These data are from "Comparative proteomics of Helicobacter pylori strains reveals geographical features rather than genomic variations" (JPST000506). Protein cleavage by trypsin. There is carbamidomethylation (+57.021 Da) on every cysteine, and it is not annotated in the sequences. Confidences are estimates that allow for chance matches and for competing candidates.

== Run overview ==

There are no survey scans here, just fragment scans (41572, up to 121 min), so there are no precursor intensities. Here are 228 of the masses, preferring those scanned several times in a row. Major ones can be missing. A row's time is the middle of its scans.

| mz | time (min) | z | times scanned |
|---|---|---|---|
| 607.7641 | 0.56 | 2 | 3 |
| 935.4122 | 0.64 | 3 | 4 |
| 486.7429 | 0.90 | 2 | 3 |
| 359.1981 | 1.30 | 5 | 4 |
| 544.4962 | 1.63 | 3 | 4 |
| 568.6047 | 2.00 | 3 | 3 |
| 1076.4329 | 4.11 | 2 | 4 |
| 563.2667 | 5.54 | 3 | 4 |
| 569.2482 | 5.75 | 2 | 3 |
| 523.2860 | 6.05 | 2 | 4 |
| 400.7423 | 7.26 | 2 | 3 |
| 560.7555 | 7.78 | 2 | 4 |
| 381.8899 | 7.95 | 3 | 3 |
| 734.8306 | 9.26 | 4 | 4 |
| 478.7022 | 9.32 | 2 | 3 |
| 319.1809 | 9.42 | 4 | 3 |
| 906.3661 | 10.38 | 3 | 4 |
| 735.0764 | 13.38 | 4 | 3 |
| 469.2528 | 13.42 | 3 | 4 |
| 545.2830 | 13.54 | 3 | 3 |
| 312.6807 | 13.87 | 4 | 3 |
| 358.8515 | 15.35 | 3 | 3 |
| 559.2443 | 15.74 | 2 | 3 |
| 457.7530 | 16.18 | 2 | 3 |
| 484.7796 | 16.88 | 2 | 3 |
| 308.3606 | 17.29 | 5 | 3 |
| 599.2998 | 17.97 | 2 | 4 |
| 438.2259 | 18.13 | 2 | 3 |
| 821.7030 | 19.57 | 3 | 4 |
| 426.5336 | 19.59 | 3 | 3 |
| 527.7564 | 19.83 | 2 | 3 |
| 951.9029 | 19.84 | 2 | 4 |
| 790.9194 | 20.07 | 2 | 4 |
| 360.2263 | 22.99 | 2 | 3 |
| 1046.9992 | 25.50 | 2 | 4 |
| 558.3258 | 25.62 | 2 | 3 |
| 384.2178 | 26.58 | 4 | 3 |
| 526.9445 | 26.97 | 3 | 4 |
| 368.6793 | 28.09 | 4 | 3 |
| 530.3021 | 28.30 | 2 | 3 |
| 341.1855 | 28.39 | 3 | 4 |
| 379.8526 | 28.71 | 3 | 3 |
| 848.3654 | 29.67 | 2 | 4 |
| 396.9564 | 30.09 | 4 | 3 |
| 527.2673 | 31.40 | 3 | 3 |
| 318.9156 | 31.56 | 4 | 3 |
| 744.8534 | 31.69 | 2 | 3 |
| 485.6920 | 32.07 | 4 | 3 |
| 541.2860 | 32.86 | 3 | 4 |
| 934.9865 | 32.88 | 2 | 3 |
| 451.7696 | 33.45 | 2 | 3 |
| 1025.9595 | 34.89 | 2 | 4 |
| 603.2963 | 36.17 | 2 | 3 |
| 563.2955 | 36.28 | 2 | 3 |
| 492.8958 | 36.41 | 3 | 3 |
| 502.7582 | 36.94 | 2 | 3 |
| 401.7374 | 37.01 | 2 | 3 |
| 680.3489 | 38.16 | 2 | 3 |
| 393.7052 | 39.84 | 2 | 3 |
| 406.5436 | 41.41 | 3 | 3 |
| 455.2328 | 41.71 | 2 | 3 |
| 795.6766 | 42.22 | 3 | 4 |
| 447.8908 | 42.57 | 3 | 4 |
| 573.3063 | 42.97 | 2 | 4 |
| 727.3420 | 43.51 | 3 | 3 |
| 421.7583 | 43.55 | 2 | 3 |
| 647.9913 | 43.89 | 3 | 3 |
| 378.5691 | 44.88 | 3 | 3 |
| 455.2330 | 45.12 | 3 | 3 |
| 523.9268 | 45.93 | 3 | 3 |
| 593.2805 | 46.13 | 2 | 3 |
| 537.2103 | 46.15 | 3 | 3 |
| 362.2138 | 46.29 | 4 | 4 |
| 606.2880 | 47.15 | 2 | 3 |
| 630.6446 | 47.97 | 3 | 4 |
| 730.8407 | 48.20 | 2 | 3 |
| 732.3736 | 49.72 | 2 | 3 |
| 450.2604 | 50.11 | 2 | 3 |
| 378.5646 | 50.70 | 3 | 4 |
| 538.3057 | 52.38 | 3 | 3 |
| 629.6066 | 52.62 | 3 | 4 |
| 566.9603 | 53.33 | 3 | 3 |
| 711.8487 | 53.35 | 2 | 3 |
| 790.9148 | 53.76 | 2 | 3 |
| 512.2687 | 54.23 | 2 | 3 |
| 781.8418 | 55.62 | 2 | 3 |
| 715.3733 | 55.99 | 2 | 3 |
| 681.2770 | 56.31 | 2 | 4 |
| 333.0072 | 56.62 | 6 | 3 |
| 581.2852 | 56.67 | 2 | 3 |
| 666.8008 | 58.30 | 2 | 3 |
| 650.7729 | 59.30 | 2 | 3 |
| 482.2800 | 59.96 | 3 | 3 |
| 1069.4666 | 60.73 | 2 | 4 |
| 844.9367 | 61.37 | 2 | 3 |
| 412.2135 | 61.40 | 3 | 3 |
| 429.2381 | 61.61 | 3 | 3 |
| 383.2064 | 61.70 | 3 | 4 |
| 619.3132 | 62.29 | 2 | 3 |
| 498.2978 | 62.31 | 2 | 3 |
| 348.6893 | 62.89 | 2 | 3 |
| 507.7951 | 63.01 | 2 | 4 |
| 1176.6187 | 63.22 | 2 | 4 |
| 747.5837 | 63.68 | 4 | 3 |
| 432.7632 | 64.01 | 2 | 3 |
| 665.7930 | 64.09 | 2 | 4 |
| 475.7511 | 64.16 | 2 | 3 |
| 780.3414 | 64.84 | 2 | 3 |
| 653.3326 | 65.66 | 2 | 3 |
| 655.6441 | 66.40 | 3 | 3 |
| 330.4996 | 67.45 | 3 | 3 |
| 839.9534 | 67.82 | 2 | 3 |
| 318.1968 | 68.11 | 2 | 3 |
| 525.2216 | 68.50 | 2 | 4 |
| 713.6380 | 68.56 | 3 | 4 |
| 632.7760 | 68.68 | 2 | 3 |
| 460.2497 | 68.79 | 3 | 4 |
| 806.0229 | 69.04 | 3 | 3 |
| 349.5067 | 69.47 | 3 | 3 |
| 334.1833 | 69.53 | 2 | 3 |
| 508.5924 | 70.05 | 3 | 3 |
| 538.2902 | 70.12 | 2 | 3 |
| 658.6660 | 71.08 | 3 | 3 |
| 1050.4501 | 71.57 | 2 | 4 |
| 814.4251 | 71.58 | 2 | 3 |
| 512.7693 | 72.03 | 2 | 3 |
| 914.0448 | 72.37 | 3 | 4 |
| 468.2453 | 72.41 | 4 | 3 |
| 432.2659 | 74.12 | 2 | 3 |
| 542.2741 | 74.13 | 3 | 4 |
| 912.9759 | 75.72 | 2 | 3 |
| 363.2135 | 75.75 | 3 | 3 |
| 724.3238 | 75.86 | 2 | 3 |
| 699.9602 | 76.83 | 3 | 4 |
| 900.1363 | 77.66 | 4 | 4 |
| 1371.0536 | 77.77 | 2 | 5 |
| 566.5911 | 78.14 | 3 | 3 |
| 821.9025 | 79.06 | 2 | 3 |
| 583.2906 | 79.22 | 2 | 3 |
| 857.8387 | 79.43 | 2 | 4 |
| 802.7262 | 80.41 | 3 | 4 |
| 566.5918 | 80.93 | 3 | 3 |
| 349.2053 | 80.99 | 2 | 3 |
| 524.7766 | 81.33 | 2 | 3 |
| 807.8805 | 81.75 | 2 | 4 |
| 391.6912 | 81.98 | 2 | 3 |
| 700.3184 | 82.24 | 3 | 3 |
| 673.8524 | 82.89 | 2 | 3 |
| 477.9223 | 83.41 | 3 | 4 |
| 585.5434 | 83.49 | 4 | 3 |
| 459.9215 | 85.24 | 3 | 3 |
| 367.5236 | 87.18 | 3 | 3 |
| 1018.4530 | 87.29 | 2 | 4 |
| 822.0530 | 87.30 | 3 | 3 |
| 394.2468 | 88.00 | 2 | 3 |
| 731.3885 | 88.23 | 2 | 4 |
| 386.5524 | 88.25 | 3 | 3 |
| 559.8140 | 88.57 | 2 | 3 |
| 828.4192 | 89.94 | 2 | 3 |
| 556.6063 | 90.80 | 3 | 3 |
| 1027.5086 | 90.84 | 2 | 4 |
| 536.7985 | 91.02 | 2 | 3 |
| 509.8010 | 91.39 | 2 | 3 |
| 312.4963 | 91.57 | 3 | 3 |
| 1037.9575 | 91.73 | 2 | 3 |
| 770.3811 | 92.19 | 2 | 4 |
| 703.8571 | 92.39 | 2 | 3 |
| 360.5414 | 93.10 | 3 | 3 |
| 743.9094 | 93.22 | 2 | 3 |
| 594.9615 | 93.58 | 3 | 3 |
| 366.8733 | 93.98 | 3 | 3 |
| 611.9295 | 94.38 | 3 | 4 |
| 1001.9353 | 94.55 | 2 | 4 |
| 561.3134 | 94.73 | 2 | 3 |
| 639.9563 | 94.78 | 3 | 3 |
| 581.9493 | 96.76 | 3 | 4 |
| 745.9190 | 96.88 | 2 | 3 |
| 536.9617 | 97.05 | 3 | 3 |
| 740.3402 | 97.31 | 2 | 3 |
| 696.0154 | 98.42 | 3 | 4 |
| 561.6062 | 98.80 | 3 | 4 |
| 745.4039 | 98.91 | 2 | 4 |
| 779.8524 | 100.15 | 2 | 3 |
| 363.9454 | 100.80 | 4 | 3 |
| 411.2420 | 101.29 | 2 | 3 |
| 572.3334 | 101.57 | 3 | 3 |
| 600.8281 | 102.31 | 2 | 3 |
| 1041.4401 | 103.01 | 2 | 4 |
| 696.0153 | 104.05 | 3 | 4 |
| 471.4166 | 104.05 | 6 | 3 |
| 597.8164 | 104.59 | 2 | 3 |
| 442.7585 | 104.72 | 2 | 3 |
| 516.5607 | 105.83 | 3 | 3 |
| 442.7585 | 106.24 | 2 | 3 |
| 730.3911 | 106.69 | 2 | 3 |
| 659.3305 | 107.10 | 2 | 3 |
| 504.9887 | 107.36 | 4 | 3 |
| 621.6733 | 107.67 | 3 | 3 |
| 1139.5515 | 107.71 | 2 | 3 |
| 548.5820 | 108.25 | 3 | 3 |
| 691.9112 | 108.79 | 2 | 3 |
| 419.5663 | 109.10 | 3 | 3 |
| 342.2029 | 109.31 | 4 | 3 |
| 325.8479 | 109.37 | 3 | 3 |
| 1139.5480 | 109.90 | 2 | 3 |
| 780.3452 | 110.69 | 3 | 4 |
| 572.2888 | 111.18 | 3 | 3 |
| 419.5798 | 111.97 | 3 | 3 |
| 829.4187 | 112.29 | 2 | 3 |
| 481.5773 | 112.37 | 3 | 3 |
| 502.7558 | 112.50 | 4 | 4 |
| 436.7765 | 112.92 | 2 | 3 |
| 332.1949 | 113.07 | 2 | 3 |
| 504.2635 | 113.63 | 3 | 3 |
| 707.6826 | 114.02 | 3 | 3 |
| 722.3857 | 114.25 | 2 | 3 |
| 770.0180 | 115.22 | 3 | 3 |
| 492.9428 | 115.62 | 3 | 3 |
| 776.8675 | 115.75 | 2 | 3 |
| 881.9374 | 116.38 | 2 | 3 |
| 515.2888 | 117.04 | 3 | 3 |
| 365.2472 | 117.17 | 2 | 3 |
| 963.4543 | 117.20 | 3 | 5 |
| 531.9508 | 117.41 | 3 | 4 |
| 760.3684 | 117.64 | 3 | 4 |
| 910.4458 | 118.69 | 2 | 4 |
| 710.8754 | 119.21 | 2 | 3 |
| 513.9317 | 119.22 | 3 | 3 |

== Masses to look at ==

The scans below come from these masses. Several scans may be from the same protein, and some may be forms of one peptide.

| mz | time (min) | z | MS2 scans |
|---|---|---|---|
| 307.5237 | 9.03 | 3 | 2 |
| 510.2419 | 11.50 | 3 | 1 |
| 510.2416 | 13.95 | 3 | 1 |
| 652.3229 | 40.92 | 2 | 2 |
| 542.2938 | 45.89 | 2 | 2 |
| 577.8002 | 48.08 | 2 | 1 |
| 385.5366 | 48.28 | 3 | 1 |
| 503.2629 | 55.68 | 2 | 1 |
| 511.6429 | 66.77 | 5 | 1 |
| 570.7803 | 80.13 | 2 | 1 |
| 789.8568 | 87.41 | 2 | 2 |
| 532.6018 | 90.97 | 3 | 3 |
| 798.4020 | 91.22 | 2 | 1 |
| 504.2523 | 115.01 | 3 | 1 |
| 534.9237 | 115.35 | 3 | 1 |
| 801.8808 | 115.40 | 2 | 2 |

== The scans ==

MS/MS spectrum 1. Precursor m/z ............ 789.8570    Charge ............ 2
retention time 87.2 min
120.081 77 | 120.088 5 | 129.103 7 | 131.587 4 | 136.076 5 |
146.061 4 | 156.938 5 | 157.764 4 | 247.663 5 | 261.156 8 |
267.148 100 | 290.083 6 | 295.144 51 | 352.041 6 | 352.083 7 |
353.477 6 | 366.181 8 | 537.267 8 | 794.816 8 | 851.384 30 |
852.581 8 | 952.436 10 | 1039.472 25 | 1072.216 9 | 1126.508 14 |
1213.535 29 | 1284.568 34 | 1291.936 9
What it could be:
  FFASSSTGEQFENK (confidence 0.99)
Protein: Type II restriction endonuclease (HGK51_07520, A0ABD7CEL3)
Peak labels:
ion	m/z
F immonium	120.081
y1-H2O	129.103
y2	261.156
a2	267.148
b2	295.144
b3	366.181
y4	537.267
y7	851.384
y8	952.436
y9	1039.472
y10	1126.508
y11	1213.535
y12	1284.568

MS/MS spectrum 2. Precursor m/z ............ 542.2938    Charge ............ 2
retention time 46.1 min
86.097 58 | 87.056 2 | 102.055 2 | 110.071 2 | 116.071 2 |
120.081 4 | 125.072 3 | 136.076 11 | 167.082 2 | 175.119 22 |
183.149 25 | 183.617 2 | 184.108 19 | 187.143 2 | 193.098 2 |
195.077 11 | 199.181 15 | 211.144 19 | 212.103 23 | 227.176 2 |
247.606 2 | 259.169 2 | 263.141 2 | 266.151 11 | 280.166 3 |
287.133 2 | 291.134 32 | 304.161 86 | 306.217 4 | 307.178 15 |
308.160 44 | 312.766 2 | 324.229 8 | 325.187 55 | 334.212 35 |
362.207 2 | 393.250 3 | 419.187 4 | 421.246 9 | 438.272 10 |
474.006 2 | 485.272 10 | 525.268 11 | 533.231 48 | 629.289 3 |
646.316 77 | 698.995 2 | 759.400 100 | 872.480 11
What it could be:
  NPLLINDER (confidence 0.75)
  NPILINDER (confidence 0.20)
Protein: site-specific DNA-methyltransferase (adenine-specific) (C2842_04335, A0AAC8N3D4)
Peak labels under the best match:
ion	m/z
L/I immonium	86.097
a1	87.056
E immonium	102.055
y1	175.119
PL-CO internal	183.149
a2	184.108
b2-NH3	195.077
LL-CO internal	199.181
PL internal	211.144
b2	212.103
LL internal	227.176
y2-NH3	287.133
y2	304.161
b3-H2O	307.178
b3-NH3	308.160
PLL internal	324.229
b3	325.187
y3	419.187
b4-NH3	421.246
b4	438.272
y8++	485.272
y4	533.231
y5-NH3	629.289
y5	646.316
y6	759.400
y7	872.480

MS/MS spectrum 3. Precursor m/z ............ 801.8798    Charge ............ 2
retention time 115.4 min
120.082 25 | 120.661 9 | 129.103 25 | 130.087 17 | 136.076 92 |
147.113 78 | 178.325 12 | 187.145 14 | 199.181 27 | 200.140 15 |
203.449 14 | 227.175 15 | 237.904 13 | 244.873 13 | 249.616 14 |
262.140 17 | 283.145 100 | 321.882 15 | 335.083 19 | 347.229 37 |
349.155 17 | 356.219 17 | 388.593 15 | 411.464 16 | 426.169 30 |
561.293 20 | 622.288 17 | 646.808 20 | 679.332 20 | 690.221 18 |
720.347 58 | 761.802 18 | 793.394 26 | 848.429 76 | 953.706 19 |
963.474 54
What it could be:
  YFDTLDKDEESLK (confidence 0.99)
Protein: Type II restriction endonuclease (HGK51_07520, A0ABD7CEL3)
Peak labels:
ion	m/z
F immonium	120.082
y1-H2O	129.103
y1-NH3	130.087
Y immonium	136.076
y1	147.113
a2	283.145
y3	347.229
b3	426.169
b5-H2O	622.288
y11++	646.808
y6	720.347
y7	848.429
y8	963.474

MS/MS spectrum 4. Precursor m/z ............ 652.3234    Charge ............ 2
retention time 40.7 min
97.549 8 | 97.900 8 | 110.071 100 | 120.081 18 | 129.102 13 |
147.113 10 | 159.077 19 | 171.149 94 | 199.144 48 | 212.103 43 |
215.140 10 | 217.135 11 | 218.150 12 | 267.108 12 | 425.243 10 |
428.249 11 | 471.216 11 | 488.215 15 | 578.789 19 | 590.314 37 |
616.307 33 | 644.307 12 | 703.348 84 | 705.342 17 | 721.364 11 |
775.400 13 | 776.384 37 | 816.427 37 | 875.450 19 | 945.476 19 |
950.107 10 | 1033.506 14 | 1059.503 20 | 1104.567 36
What it could be:
  FPNELSGGQAQR (confidence 0.99)
Protein: ABC transporter ATP-binding protein (C2842_04180, A0AAC8SAZ3)
Peak labels:
ion	m/z
F immonium	120.081
a2	217.135
b4	488.215
y11++	578.789
y6	616.307
y7	703.348
y8	816.427
y9	945.476
y10	1059.503

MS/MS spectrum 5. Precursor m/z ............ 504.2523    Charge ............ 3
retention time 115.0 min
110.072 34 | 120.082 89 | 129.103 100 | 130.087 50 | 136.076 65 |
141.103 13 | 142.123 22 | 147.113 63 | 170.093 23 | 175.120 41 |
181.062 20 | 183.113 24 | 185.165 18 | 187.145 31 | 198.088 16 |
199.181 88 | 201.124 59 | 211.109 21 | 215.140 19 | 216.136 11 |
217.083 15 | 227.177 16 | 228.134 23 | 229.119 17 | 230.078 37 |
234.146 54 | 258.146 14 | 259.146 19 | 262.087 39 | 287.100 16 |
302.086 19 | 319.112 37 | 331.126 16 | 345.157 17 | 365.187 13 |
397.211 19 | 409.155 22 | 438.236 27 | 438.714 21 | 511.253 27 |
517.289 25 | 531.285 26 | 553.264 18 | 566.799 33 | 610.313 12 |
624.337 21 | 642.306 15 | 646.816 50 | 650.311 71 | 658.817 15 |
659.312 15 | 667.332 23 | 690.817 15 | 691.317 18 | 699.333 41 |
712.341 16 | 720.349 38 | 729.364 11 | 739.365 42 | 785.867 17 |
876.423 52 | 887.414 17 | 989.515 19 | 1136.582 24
What it could be:
  INM[Oxidation]FLHDINYSK (confidence 0.99)
Protein: site-specific DNA-methyltransferase (adenine-specific) (C2842_04335, A0AAC8N3D4)
Peak labels:
ion	m/z
H immonium	110.072
F immonium	120.082
y1-H2O	129.103
y1-NH3	130.087
Y immonium	136.076
y1	147.113
b2-NH3	211.109
y2-H2O	216.136
b2	228.134
y2	234.146
y3	397.211
NM[Oxidation]F internal	409.155
y7++	438.714
y4	511.253
y10-CH4SO++	610.313
y5	624.337
y10++	642.306
y11-CH4SO++	667.332
y11-NH3++	690.817
y11-NH3++ 13C	691.317
y11++	699.333
y6	739.365
y7	876.423
b7	887.414
y8	989.515
y9	1136.582

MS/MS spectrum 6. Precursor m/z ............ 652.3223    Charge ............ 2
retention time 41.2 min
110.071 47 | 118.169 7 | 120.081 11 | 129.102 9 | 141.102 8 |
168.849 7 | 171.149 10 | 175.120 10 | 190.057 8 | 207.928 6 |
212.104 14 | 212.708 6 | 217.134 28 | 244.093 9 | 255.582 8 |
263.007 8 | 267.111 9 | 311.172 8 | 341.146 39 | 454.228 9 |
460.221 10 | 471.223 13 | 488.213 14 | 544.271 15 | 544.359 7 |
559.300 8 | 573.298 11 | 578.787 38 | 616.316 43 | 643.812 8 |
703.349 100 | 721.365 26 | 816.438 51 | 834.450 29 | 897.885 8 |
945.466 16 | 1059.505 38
Same precursor as scan 4. The peaks in common include scan 4's b4, y6, y7, y8, y9, y10 and y11++.
What it could be:
  FPNELSGGQAQR (confidence 0.99)
Protein: ABC transporter ATP-binding protein (C2842_04180, A0AAC8SAZ3)
Peak labels:
ion	m/z
F immonium	120.081
y1	175.120
PN internal	212.104
a2	217.134
NE internal	244.093
PNE internal	341.146
PNEL internal	454.228
a4	460.221
b4	488.213
y5	559.300
y11++	578.787
y6	616.316
parent-NH3++	643.812
y7	703.349
y8	816.438
y9	945.466
y10	1059.505

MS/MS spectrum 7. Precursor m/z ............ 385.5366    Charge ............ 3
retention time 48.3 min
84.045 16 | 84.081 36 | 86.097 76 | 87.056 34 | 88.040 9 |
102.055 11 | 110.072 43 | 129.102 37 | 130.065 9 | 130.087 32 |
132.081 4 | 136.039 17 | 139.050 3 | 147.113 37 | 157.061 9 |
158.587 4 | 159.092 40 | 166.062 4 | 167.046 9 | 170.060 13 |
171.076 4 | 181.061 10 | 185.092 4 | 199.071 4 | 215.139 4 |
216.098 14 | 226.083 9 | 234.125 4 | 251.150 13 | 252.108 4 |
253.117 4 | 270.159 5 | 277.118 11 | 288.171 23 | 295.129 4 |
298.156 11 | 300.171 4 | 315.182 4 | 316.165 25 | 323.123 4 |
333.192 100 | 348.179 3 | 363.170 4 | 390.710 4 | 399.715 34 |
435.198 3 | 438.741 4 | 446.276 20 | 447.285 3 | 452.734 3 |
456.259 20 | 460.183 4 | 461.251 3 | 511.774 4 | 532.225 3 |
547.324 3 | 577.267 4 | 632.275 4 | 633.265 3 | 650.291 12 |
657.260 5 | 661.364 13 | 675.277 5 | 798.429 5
What it could be:
  NELHNTIWK (confidence 0.99)
Protein: site-specific DNA-methyltransferase (adenine-specific) (C2842_04335, A0AAC8N3D4)
Peak labels:
ion	m/z
E-H2O immonium	84.045
K-NH3 immonium	84.081
L/I immonium	86.097
a1	87.056
E immonium	102.055
H immonium	110.072
y1-H2O	129.102
y1-NH3	130.087
y1	147.113
y2-NH3++	158.587
W immonium	159.092
TI internal	215.139
a2	216.098
b2-H2O	226.083
LH internal	251.150
HN internal	252.108
IW internal	300.171
y2-H2O	315.182
y2-NH3	316.165
y2	333.192
y6-H2O++	390.710
y6++	399.715
y3	446.276
y7++	456.259
y8-H2O++	511.774
y4	547.324
y5	661.364
y6	798.429

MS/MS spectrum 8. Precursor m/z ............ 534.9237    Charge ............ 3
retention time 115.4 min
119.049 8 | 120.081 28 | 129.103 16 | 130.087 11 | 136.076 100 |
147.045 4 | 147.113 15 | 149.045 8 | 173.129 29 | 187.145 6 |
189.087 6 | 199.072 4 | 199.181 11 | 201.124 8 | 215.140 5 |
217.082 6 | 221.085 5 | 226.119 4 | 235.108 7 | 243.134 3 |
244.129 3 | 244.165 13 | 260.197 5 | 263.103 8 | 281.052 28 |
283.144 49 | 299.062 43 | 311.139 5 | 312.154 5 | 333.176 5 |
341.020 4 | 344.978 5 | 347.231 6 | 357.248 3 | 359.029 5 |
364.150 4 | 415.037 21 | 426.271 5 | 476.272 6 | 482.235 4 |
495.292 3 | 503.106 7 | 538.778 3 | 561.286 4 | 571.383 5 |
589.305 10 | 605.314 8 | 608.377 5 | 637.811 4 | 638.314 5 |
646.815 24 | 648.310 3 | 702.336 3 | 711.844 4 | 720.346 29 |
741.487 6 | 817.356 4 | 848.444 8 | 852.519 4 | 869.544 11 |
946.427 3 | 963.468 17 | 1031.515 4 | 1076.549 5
Same neutral mass as scan 3, at another charge and at about the same time. Shared peaks include scan 3's y1, y3, y6, y7, y8 and y11++.
What it could be:
  YFDTLDKDEESLK (confidence 0.99)
Protein: Type II restriction endonuclease (HGK51_07520, A0ABD7CEL3)
Peak labels:
ion	m/z
F immonium	120.081
y1-H2O	129.103
y1-NH3	130.087
Y immonium	136.076
y1	147.113
SL-CO internal	173.129
TL-CO internal	187.145
DT-CO internal	189.087
DT-H2O internal	199.072
SL internal	201.124
TL internal	215.140
DT internal	217.082
FD-CO internal	235.108
DK internal	244.129
y2	260.197
FD internal	263.103
a2	283.144
b2	311.139
y3	347.231
FDT internal	364.150
y4	476.272
y8++	482.235
y9++	538.778
y10++	589.305
y5	605.314
y11-H2O++	637.811
y11-H2O++ 13C	638.314
y11++	646.815
y6-H2O	702.336
y6	720.346
y7	848.444
y8	963.468
y9	1076.549

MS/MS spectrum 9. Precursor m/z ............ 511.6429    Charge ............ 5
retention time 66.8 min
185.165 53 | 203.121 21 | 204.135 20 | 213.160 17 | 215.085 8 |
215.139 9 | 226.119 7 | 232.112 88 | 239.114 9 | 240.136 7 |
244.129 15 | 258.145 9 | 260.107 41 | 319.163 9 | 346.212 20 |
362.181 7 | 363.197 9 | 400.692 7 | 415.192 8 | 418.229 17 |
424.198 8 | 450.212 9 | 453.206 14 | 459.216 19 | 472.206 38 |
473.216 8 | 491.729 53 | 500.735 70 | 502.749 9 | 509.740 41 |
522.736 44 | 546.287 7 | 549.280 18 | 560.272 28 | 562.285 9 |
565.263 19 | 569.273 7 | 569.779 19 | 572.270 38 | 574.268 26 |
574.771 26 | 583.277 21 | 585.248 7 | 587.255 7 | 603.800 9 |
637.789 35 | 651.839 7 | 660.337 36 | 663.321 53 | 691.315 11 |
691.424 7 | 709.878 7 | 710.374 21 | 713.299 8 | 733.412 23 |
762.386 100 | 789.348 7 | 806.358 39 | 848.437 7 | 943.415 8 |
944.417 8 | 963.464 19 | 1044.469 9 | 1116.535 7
What it could be:
  EIHQNSHATFIMVTHDESEAQK as its M+2 isotope (confidence 0.99)
Protein: ABC transporter ATP-binding protein (C2842_04180, A0AAC8SAZ3)
Peak labels:
ion	m/z
a2	215.139
y2-NH3	258.145
y3	346.212
b3-H2O	362.181
b8-H2O++	450.212
b8++	459.216
y8++	472.206
b9-H2O++	500.735
b9++	509.740
y9++	522.736
y5	562.285
y10++	572.270
b10-H2O++	574.268
b10-H2O++ 13C	574.771
b10++	583.277
y11++	637.789
y7	806.358
y8	943.415
y8 13C	944.417
y9	1044.469

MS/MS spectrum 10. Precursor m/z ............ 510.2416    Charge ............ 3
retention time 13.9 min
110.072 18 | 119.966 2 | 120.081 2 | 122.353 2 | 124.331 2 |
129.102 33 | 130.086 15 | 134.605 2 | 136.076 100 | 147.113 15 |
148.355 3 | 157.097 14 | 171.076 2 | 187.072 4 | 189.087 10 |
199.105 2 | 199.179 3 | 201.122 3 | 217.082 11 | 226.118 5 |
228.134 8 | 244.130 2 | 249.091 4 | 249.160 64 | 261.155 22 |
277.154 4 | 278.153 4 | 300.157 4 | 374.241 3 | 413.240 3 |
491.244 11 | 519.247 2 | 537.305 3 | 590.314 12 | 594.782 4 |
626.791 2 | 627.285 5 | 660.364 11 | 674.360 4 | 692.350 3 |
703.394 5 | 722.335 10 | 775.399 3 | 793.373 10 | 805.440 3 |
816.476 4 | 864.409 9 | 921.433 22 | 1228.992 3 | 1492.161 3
What it could be:
  YISENM[Oxidation]THYINK (confidence 0.99)
Protein: site-specific DNA-methyltransferase (adenine-specific) (C2842_04335, A0AAC8N3D4)
Peak labels:
ion	m/z
H immonium	110.072
y1-H2O	129.102
y1-NH3	130.086
Y immonium	136.076
y1	147.113
SE-CO internal	189.087
IS internal	201.122
SE internal	217.082
IN internal	228.134
y2-NH3	244.130
M[Oxidation]T internal	249.091
a2	249.160
y2	261.155
b2	277.154
y3	374.241
y4	537.305
y10-CH4SO++	594.782
y10++	626.791
y5	674.360
y6	775.399

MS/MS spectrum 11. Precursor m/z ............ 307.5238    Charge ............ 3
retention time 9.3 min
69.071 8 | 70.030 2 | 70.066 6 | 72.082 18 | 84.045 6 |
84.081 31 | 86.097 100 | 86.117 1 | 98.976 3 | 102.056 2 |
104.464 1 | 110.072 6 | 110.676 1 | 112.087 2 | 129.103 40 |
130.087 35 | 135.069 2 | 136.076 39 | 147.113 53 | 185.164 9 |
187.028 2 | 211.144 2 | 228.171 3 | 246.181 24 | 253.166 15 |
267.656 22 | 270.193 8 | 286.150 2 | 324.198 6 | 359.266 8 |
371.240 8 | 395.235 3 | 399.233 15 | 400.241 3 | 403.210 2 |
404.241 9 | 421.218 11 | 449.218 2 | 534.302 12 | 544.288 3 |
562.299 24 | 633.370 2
What it could be:
  IREYLVK (confidence 0.99)
Protein: site-specific DNA-methyltransferase (adenine-specific) (C2842_04335, A0AAC8N3D4)
Peak labels:
ion	m/z
V immonium	72.082
E-H2O immonium	84.045
K-NH3 immonium	84.081
L/I immonium	86.097
E immonium	102.056
R-NH3 immonium	112.087
y1-H2O	129.103
y1-NH3	130.087
Y immonium	136.076
y1	147.113
y2-H2O	228.171
y2	246.181
b2-NH3	253.166
b2	270.193
RE internal	286.150
y3	359.266
a3	371.240
y6-H2O++	395.235
b3	399.233
y6++	404.241
REY internal	449.218
a4	534.302
b4-H2O	544.288
b4	562.299

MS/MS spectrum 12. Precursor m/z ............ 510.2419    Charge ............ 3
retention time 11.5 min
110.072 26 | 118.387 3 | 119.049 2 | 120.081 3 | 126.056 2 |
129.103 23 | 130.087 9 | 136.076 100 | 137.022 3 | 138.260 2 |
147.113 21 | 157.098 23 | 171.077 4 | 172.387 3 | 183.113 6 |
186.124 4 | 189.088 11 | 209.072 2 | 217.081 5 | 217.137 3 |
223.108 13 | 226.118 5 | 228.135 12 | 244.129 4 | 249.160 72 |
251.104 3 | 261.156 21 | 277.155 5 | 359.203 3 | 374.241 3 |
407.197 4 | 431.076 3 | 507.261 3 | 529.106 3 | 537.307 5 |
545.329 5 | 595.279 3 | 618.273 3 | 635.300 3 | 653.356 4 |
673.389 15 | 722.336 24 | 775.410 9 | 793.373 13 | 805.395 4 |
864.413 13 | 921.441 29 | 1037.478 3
The same precursor as scan 10, but 2 min earlier. Recurring here: scan 10's b2, y1, y2, y3, y4 and y6.
What it could be:
  YISENM[Oxidation]THYINK (confidence 0.99)
Protein: site-specific DNA-methyltransferase (adenine-specific) (C2842_04335, A0AAC8N3D4)
Peak labels:
ion	m/z
H immonium	110.072
y1-H2O	129.103
y1-NH3	130.087
Y immonium	136.076
y1	147.113
SE-CO internal	189.088
SE internal	217.081
IN internal	228.135
y2-NH3	244.129
a2	249.160
y2	261.156
b2	277.155
y3	374.241
y4	537.307
y10-NH3++	618.273
y6	775.410

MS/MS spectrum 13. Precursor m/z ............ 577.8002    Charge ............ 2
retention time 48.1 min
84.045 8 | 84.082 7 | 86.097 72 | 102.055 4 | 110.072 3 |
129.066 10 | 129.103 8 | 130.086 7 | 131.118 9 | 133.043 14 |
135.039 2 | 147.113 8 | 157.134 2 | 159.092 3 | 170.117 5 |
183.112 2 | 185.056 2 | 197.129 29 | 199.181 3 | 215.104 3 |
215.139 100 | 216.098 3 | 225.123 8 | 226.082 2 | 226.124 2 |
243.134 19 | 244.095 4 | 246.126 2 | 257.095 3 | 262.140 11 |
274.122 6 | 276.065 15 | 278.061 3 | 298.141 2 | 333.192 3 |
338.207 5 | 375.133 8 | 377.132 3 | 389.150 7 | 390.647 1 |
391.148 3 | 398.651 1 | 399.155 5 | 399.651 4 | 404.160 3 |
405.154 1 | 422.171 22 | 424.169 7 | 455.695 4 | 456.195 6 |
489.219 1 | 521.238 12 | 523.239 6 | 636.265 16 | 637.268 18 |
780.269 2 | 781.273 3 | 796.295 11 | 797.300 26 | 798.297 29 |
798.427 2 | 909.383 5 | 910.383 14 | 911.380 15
Same neutral mass as scan 7, at another charge and at about the same time. Recurring here: scan 7's y1, y2 and y6.
What it could be:
  NELHNTIWK (confidence 0.95)
Protein: site-specific DNA-methyltransferase (adenine-specific) (C2842_04335, A0AAC8N3D4)
Peak labels:
ion	m/z
E-H2O immonium	84.045
K-NH3 immonium	84.082
L/I immonium	86.097
E immonium	102.055
H immonium	110.072
y1-H2O	129.103
y1-NH3	130.086
y1	147.113
W immonium	159.092
a2	216.098
b2-H2O	226.082
b2	244.095
y2	333.192
y6	798.427
Likely co-fragmented peptide: EILCDVCDK (2+), giving b2 243.134, y2 262.140, y3 422.171, y4 521.238, y5 636.265, y6 796.295, y7 909.383

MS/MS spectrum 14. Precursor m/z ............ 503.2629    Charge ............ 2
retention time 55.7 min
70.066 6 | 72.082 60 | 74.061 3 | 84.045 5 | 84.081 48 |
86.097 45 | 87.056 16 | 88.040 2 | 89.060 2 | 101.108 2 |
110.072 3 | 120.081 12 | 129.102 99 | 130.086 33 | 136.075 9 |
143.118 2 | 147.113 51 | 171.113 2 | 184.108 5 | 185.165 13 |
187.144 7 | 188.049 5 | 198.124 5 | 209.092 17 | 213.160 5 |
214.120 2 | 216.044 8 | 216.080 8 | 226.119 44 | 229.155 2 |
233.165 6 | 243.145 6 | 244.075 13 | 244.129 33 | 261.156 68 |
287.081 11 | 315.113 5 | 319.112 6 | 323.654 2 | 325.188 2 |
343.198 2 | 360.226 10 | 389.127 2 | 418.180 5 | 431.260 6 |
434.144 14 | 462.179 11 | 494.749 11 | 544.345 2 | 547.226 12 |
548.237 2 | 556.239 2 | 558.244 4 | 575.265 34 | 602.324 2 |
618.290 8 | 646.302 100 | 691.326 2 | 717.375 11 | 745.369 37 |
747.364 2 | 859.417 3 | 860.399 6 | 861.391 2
What it could be: not identified

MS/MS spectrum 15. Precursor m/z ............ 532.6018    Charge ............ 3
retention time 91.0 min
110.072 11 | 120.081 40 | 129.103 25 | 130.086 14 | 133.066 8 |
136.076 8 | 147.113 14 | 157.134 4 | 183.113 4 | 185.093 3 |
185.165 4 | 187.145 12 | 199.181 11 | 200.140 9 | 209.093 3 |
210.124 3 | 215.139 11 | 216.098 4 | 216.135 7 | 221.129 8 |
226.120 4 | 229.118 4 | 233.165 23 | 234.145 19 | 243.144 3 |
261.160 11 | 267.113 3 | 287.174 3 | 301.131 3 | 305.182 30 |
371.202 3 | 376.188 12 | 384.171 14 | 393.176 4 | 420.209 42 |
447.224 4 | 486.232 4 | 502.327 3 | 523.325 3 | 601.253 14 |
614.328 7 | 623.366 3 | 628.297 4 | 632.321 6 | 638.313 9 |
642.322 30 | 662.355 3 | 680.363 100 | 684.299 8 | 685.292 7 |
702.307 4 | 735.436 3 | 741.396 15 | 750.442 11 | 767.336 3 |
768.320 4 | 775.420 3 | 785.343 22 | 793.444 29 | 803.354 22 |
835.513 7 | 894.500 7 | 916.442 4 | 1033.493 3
What it could be:
  NKQDDTTLFIDASK (confidence 0.99)
Protein: site-specific DNA-methyltransferase (adenine-specific) (C2842_04335, A0AAC8N3D4)
Peak labels:
ion	m/z
F immonium	120.081
y1-H2O	129.103
y1-NH3	130.086
y1	147.113
TL-CO internal	187.145
TL internal	215.139
y2-H2O	216.135
b2-NH3	226.120
ID internal	229.118
LF-CO internal	233.165
y2	234.145
b2	243.144
LF internal	261.160
y3-H2O	287.174
b5++	301.131
y3	305.182
b3	371.202
FID internal	376.188
b7-H2O++	393.176
y4	420.209
FIDA internal	447.224
b4	486.232
b5	601.253
y6-H2O	662.355
y6	680.363
b6-H2O	684.299
b6	702.307
b7-H2O	785.343
y7	793.444
b7	803.354
y8	894.500
b8	916.442

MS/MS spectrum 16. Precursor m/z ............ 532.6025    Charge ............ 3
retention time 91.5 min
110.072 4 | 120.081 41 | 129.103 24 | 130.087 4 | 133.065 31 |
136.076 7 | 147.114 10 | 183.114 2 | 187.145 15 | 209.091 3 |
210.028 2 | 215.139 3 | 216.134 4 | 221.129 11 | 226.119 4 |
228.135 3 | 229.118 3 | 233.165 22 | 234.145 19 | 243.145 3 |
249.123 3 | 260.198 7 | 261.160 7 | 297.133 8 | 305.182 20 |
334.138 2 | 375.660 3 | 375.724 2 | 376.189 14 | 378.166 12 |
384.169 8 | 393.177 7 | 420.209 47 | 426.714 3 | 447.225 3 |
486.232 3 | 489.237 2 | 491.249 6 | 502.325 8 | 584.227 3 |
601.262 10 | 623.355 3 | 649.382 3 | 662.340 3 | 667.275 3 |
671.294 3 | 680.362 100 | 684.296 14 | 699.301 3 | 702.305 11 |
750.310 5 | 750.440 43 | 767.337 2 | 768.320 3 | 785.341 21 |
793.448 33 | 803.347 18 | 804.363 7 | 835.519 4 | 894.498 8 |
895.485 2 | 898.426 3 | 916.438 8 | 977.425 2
The same precursor as scan 15. Recurring here: that scan's b8, y1, y2, y3, y4, y6, y7 and y8.
What it could be:
  NKQDDTTLFIDASK (confidence 0.99)
Protein: site-specific DNA-methyltransferase (adenine-specific) (C2842_04335, A0AAC8N3D4)
Peak labels:
ion	m/z
F immonium	120.081
y1-H2O	129.103
y1-NH3	130.087
y1	147.114
TL-CO internal	187.145
TL internal	215.139
y2-H2O	216.134
b2-NH3	226.119
ID internal	229.118
LF-CO internal	233.165
y2	234.145
b2	243.145
LF internal	261.160
y3	305.182
FID internal	376.189
b7-H2O++	393.177
y4	420.209
FIDA internal	447.225
b4	486.232
b5-NH3	584.227
b5	601.262
y6	680.362
b6-H2O	684.296
b6	702.305
b7-H2O	785.341
y7	793.448
b7	803.347
y8	894.498
b8-H2O	898.426
b8	916.438

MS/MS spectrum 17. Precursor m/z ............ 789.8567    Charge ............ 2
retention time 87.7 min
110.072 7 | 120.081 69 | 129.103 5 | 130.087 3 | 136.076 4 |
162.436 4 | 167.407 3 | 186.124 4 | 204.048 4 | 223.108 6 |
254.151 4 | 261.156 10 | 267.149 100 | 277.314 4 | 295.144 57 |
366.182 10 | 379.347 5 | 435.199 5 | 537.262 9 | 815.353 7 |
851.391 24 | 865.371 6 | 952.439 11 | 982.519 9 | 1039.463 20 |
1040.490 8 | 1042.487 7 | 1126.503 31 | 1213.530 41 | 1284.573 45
Same precursor as scan 1. The peaks in common include that scan's y2, y4, y7, y8, y9, y10, y11 and y12.
What it could be:
  FFASSSTGEQFENK (confidence 0.99)
Protein: Type II restriction endonuclease (HGK51_07520, A0ABD7CEL3)
Peak labels:
ion	m/z
F immonium	120.081
y1-H2O	129.103
y1-NH3	130.087
y2	261.156
a2	267.149
b2	295.144
b3	366.182
b4-H2O	435.199
y4	537.262
y7	851.391
y8	952.439
y9	1039.463
y10	1126.503
y11	1213.530
y12	1284.573

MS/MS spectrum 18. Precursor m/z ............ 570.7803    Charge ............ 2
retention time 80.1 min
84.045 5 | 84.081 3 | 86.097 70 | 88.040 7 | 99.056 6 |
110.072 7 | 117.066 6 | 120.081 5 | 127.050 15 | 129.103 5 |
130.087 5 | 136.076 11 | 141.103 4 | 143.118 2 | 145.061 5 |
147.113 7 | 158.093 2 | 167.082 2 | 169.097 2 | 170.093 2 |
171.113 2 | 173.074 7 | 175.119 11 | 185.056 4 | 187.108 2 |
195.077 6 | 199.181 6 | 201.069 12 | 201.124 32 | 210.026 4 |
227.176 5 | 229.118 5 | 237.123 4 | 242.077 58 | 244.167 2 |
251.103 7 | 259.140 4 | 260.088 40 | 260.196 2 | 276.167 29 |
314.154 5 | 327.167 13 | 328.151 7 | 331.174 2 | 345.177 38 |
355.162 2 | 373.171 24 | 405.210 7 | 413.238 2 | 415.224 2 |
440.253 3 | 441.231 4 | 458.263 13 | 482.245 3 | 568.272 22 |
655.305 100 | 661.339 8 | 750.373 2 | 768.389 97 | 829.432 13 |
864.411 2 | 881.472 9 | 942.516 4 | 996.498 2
What it could be:
  GSDILSYETR (confidence 0.99)
Protein: Type II restriction endonuclease (HGK51_07520, A0ABD7CEL3)
Peak labels:
ion	m/z
E-H2O immonium	84.045
L/I immonium	86.097
D immonium	88.040
a2	117.066
b2-H2O	127.050
Y immonium	136.076
b2	145.061
y1-NH3	158.093
y1	175.119
IL-CO internal	199.181
LS internal	201.124
IL internal	227.176
DI internal	229.118
b3-H2O	242.077
SY internal	251.103
y2-NH3	259.140
b3	260.088
y2	276.167
a4	345.177
b4-H2O	355.162
b4	373.171
y3	405.210
y4	568.272
y5	655.305
y6-H2O	750.373
y6	768.389
y7	881.472
y8	996.498

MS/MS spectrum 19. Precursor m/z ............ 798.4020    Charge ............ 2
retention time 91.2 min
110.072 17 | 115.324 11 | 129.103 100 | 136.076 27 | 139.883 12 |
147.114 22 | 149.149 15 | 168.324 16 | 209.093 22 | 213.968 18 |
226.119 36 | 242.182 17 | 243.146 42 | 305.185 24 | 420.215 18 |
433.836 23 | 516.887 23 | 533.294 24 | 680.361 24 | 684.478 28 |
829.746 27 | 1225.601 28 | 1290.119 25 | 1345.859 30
Same neutral mass as scan 16, at another charge and at about the same time. The peaks in common include that scan's b2, y1, y3, y4 and y6.
What it could be:
  NKQDDTTLFIDASK (confidence 0.99)
Protein: site-specific DNA-methyltransferase (adenine-specific) (C2842_04335, A0AAC8N3D4)
Peak labels:
ion	m/z
y1-H2O	129.103
y1	147.114
b2-NH3	226.119
b2	243.146
y3	305.185
y4	420.215
y5	533.294
y6	680.361
y11	1225.601

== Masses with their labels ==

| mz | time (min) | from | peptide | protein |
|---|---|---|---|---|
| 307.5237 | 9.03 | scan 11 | IREYLVK | site-specific DNA-methyltransferase (adenine-specific) (A0AAC8N3D4) |
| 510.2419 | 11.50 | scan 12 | YISENM[Oxidation]THYINK | site-specific DNA-methyltransferase (adenine-specific) (A0AAC8N3D4) |
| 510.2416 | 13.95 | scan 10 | YISENM[Oxidation]THYINK | site-specific DNA-methyltransferase (adenine-specific) (A0AAC8N3D4) |
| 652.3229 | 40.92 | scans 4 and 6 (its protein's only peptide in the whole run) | FPNELSGGQAQR | ABC transporter ATP-binding protein (A0AAC8SAZ3) (rests on one peptide) |
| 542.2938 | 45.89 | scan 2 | NPLLINDER (I or L uncertain) | site-specific DNA-methyltransferase (adenine-specific) (A0AAC8N3D4) |
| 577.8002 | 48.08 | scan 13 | NELHNTIWK | site-specific DNA-methyltransferase (adenine-specific) (A0AAC8N3D4) |
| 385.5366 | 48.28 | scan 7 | NELHNTIWK | site-specific DNA-methyltransferase (adenine-specific) (A0AAC8N3D4) |
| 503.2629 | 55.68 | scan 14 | unknown | - |
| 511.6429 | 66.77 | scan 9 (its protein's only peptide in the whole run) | EIHQNSHATFIMVTHDESEAQK as its M+2 isotope | ABC transporter ATP-binding protein (A0AAC8SAZ3) (rests on one peptide) |
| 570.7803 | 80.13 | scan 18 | GSDILSYETR | Type II restriction endonuclease (A0ABD7CEL3) |
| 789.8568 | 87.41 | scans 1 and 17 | FFASSSTGEQFENK | Type II restriction endonuclease (A0ABD7CEL3) |
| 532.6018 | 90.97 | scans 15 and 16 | NKQDDTTLFIDASK | site-specific DNA-methyltransferase (adenine-specific) (A0AAC8N3D4) |
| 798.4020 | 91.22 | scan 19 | NKQDDTTLFIDASK | site-specific DNA-methyltransferase (adenine-specific) (A0AAC8N3D4) |
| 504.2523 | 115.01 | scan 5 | INM[Oxidation]FLHDINYSK | site-specific DNA-methyltransferase (adenine-specific) (A0AAC8N3D4) |
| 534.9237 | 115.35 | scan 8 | YFDTLDKDEESLK | Type II restriction endonuclease (A0ABD7CEL3) |
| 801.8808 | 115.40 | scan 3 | YFDTLDKDEESLK | Type II restriction endonuclease (A0ABD7CEL3) |

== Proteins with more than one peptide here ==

- Scans 1, 3, 8, 17 and 18: 3 peptides of Type II restriction endonuclease (HGK51_07520, A0ABD7CEL3). These scans cover residues 15-28, 160-169 and 175-187 of its 243 residues.
- Scans 2, 5, 7, 10, 11, 12, 13, 15, 16 and 19: 6 peptides of site-specific DNA-methyltransferase (adenine-specific) (C2842_04335, A0AAC8N3D4). These scans cover residues 15-23, 49-60, 273-284, 322-330, 379-385 and 415-428 of its 527 residues.
- Scans 4, 6 and 9: 2 peptides of ABC transporter ATP-binding protein (C2842_04180, A0AAC8SAZ3). These scans cover residues 132-143 and 180-201 of its 216 residues.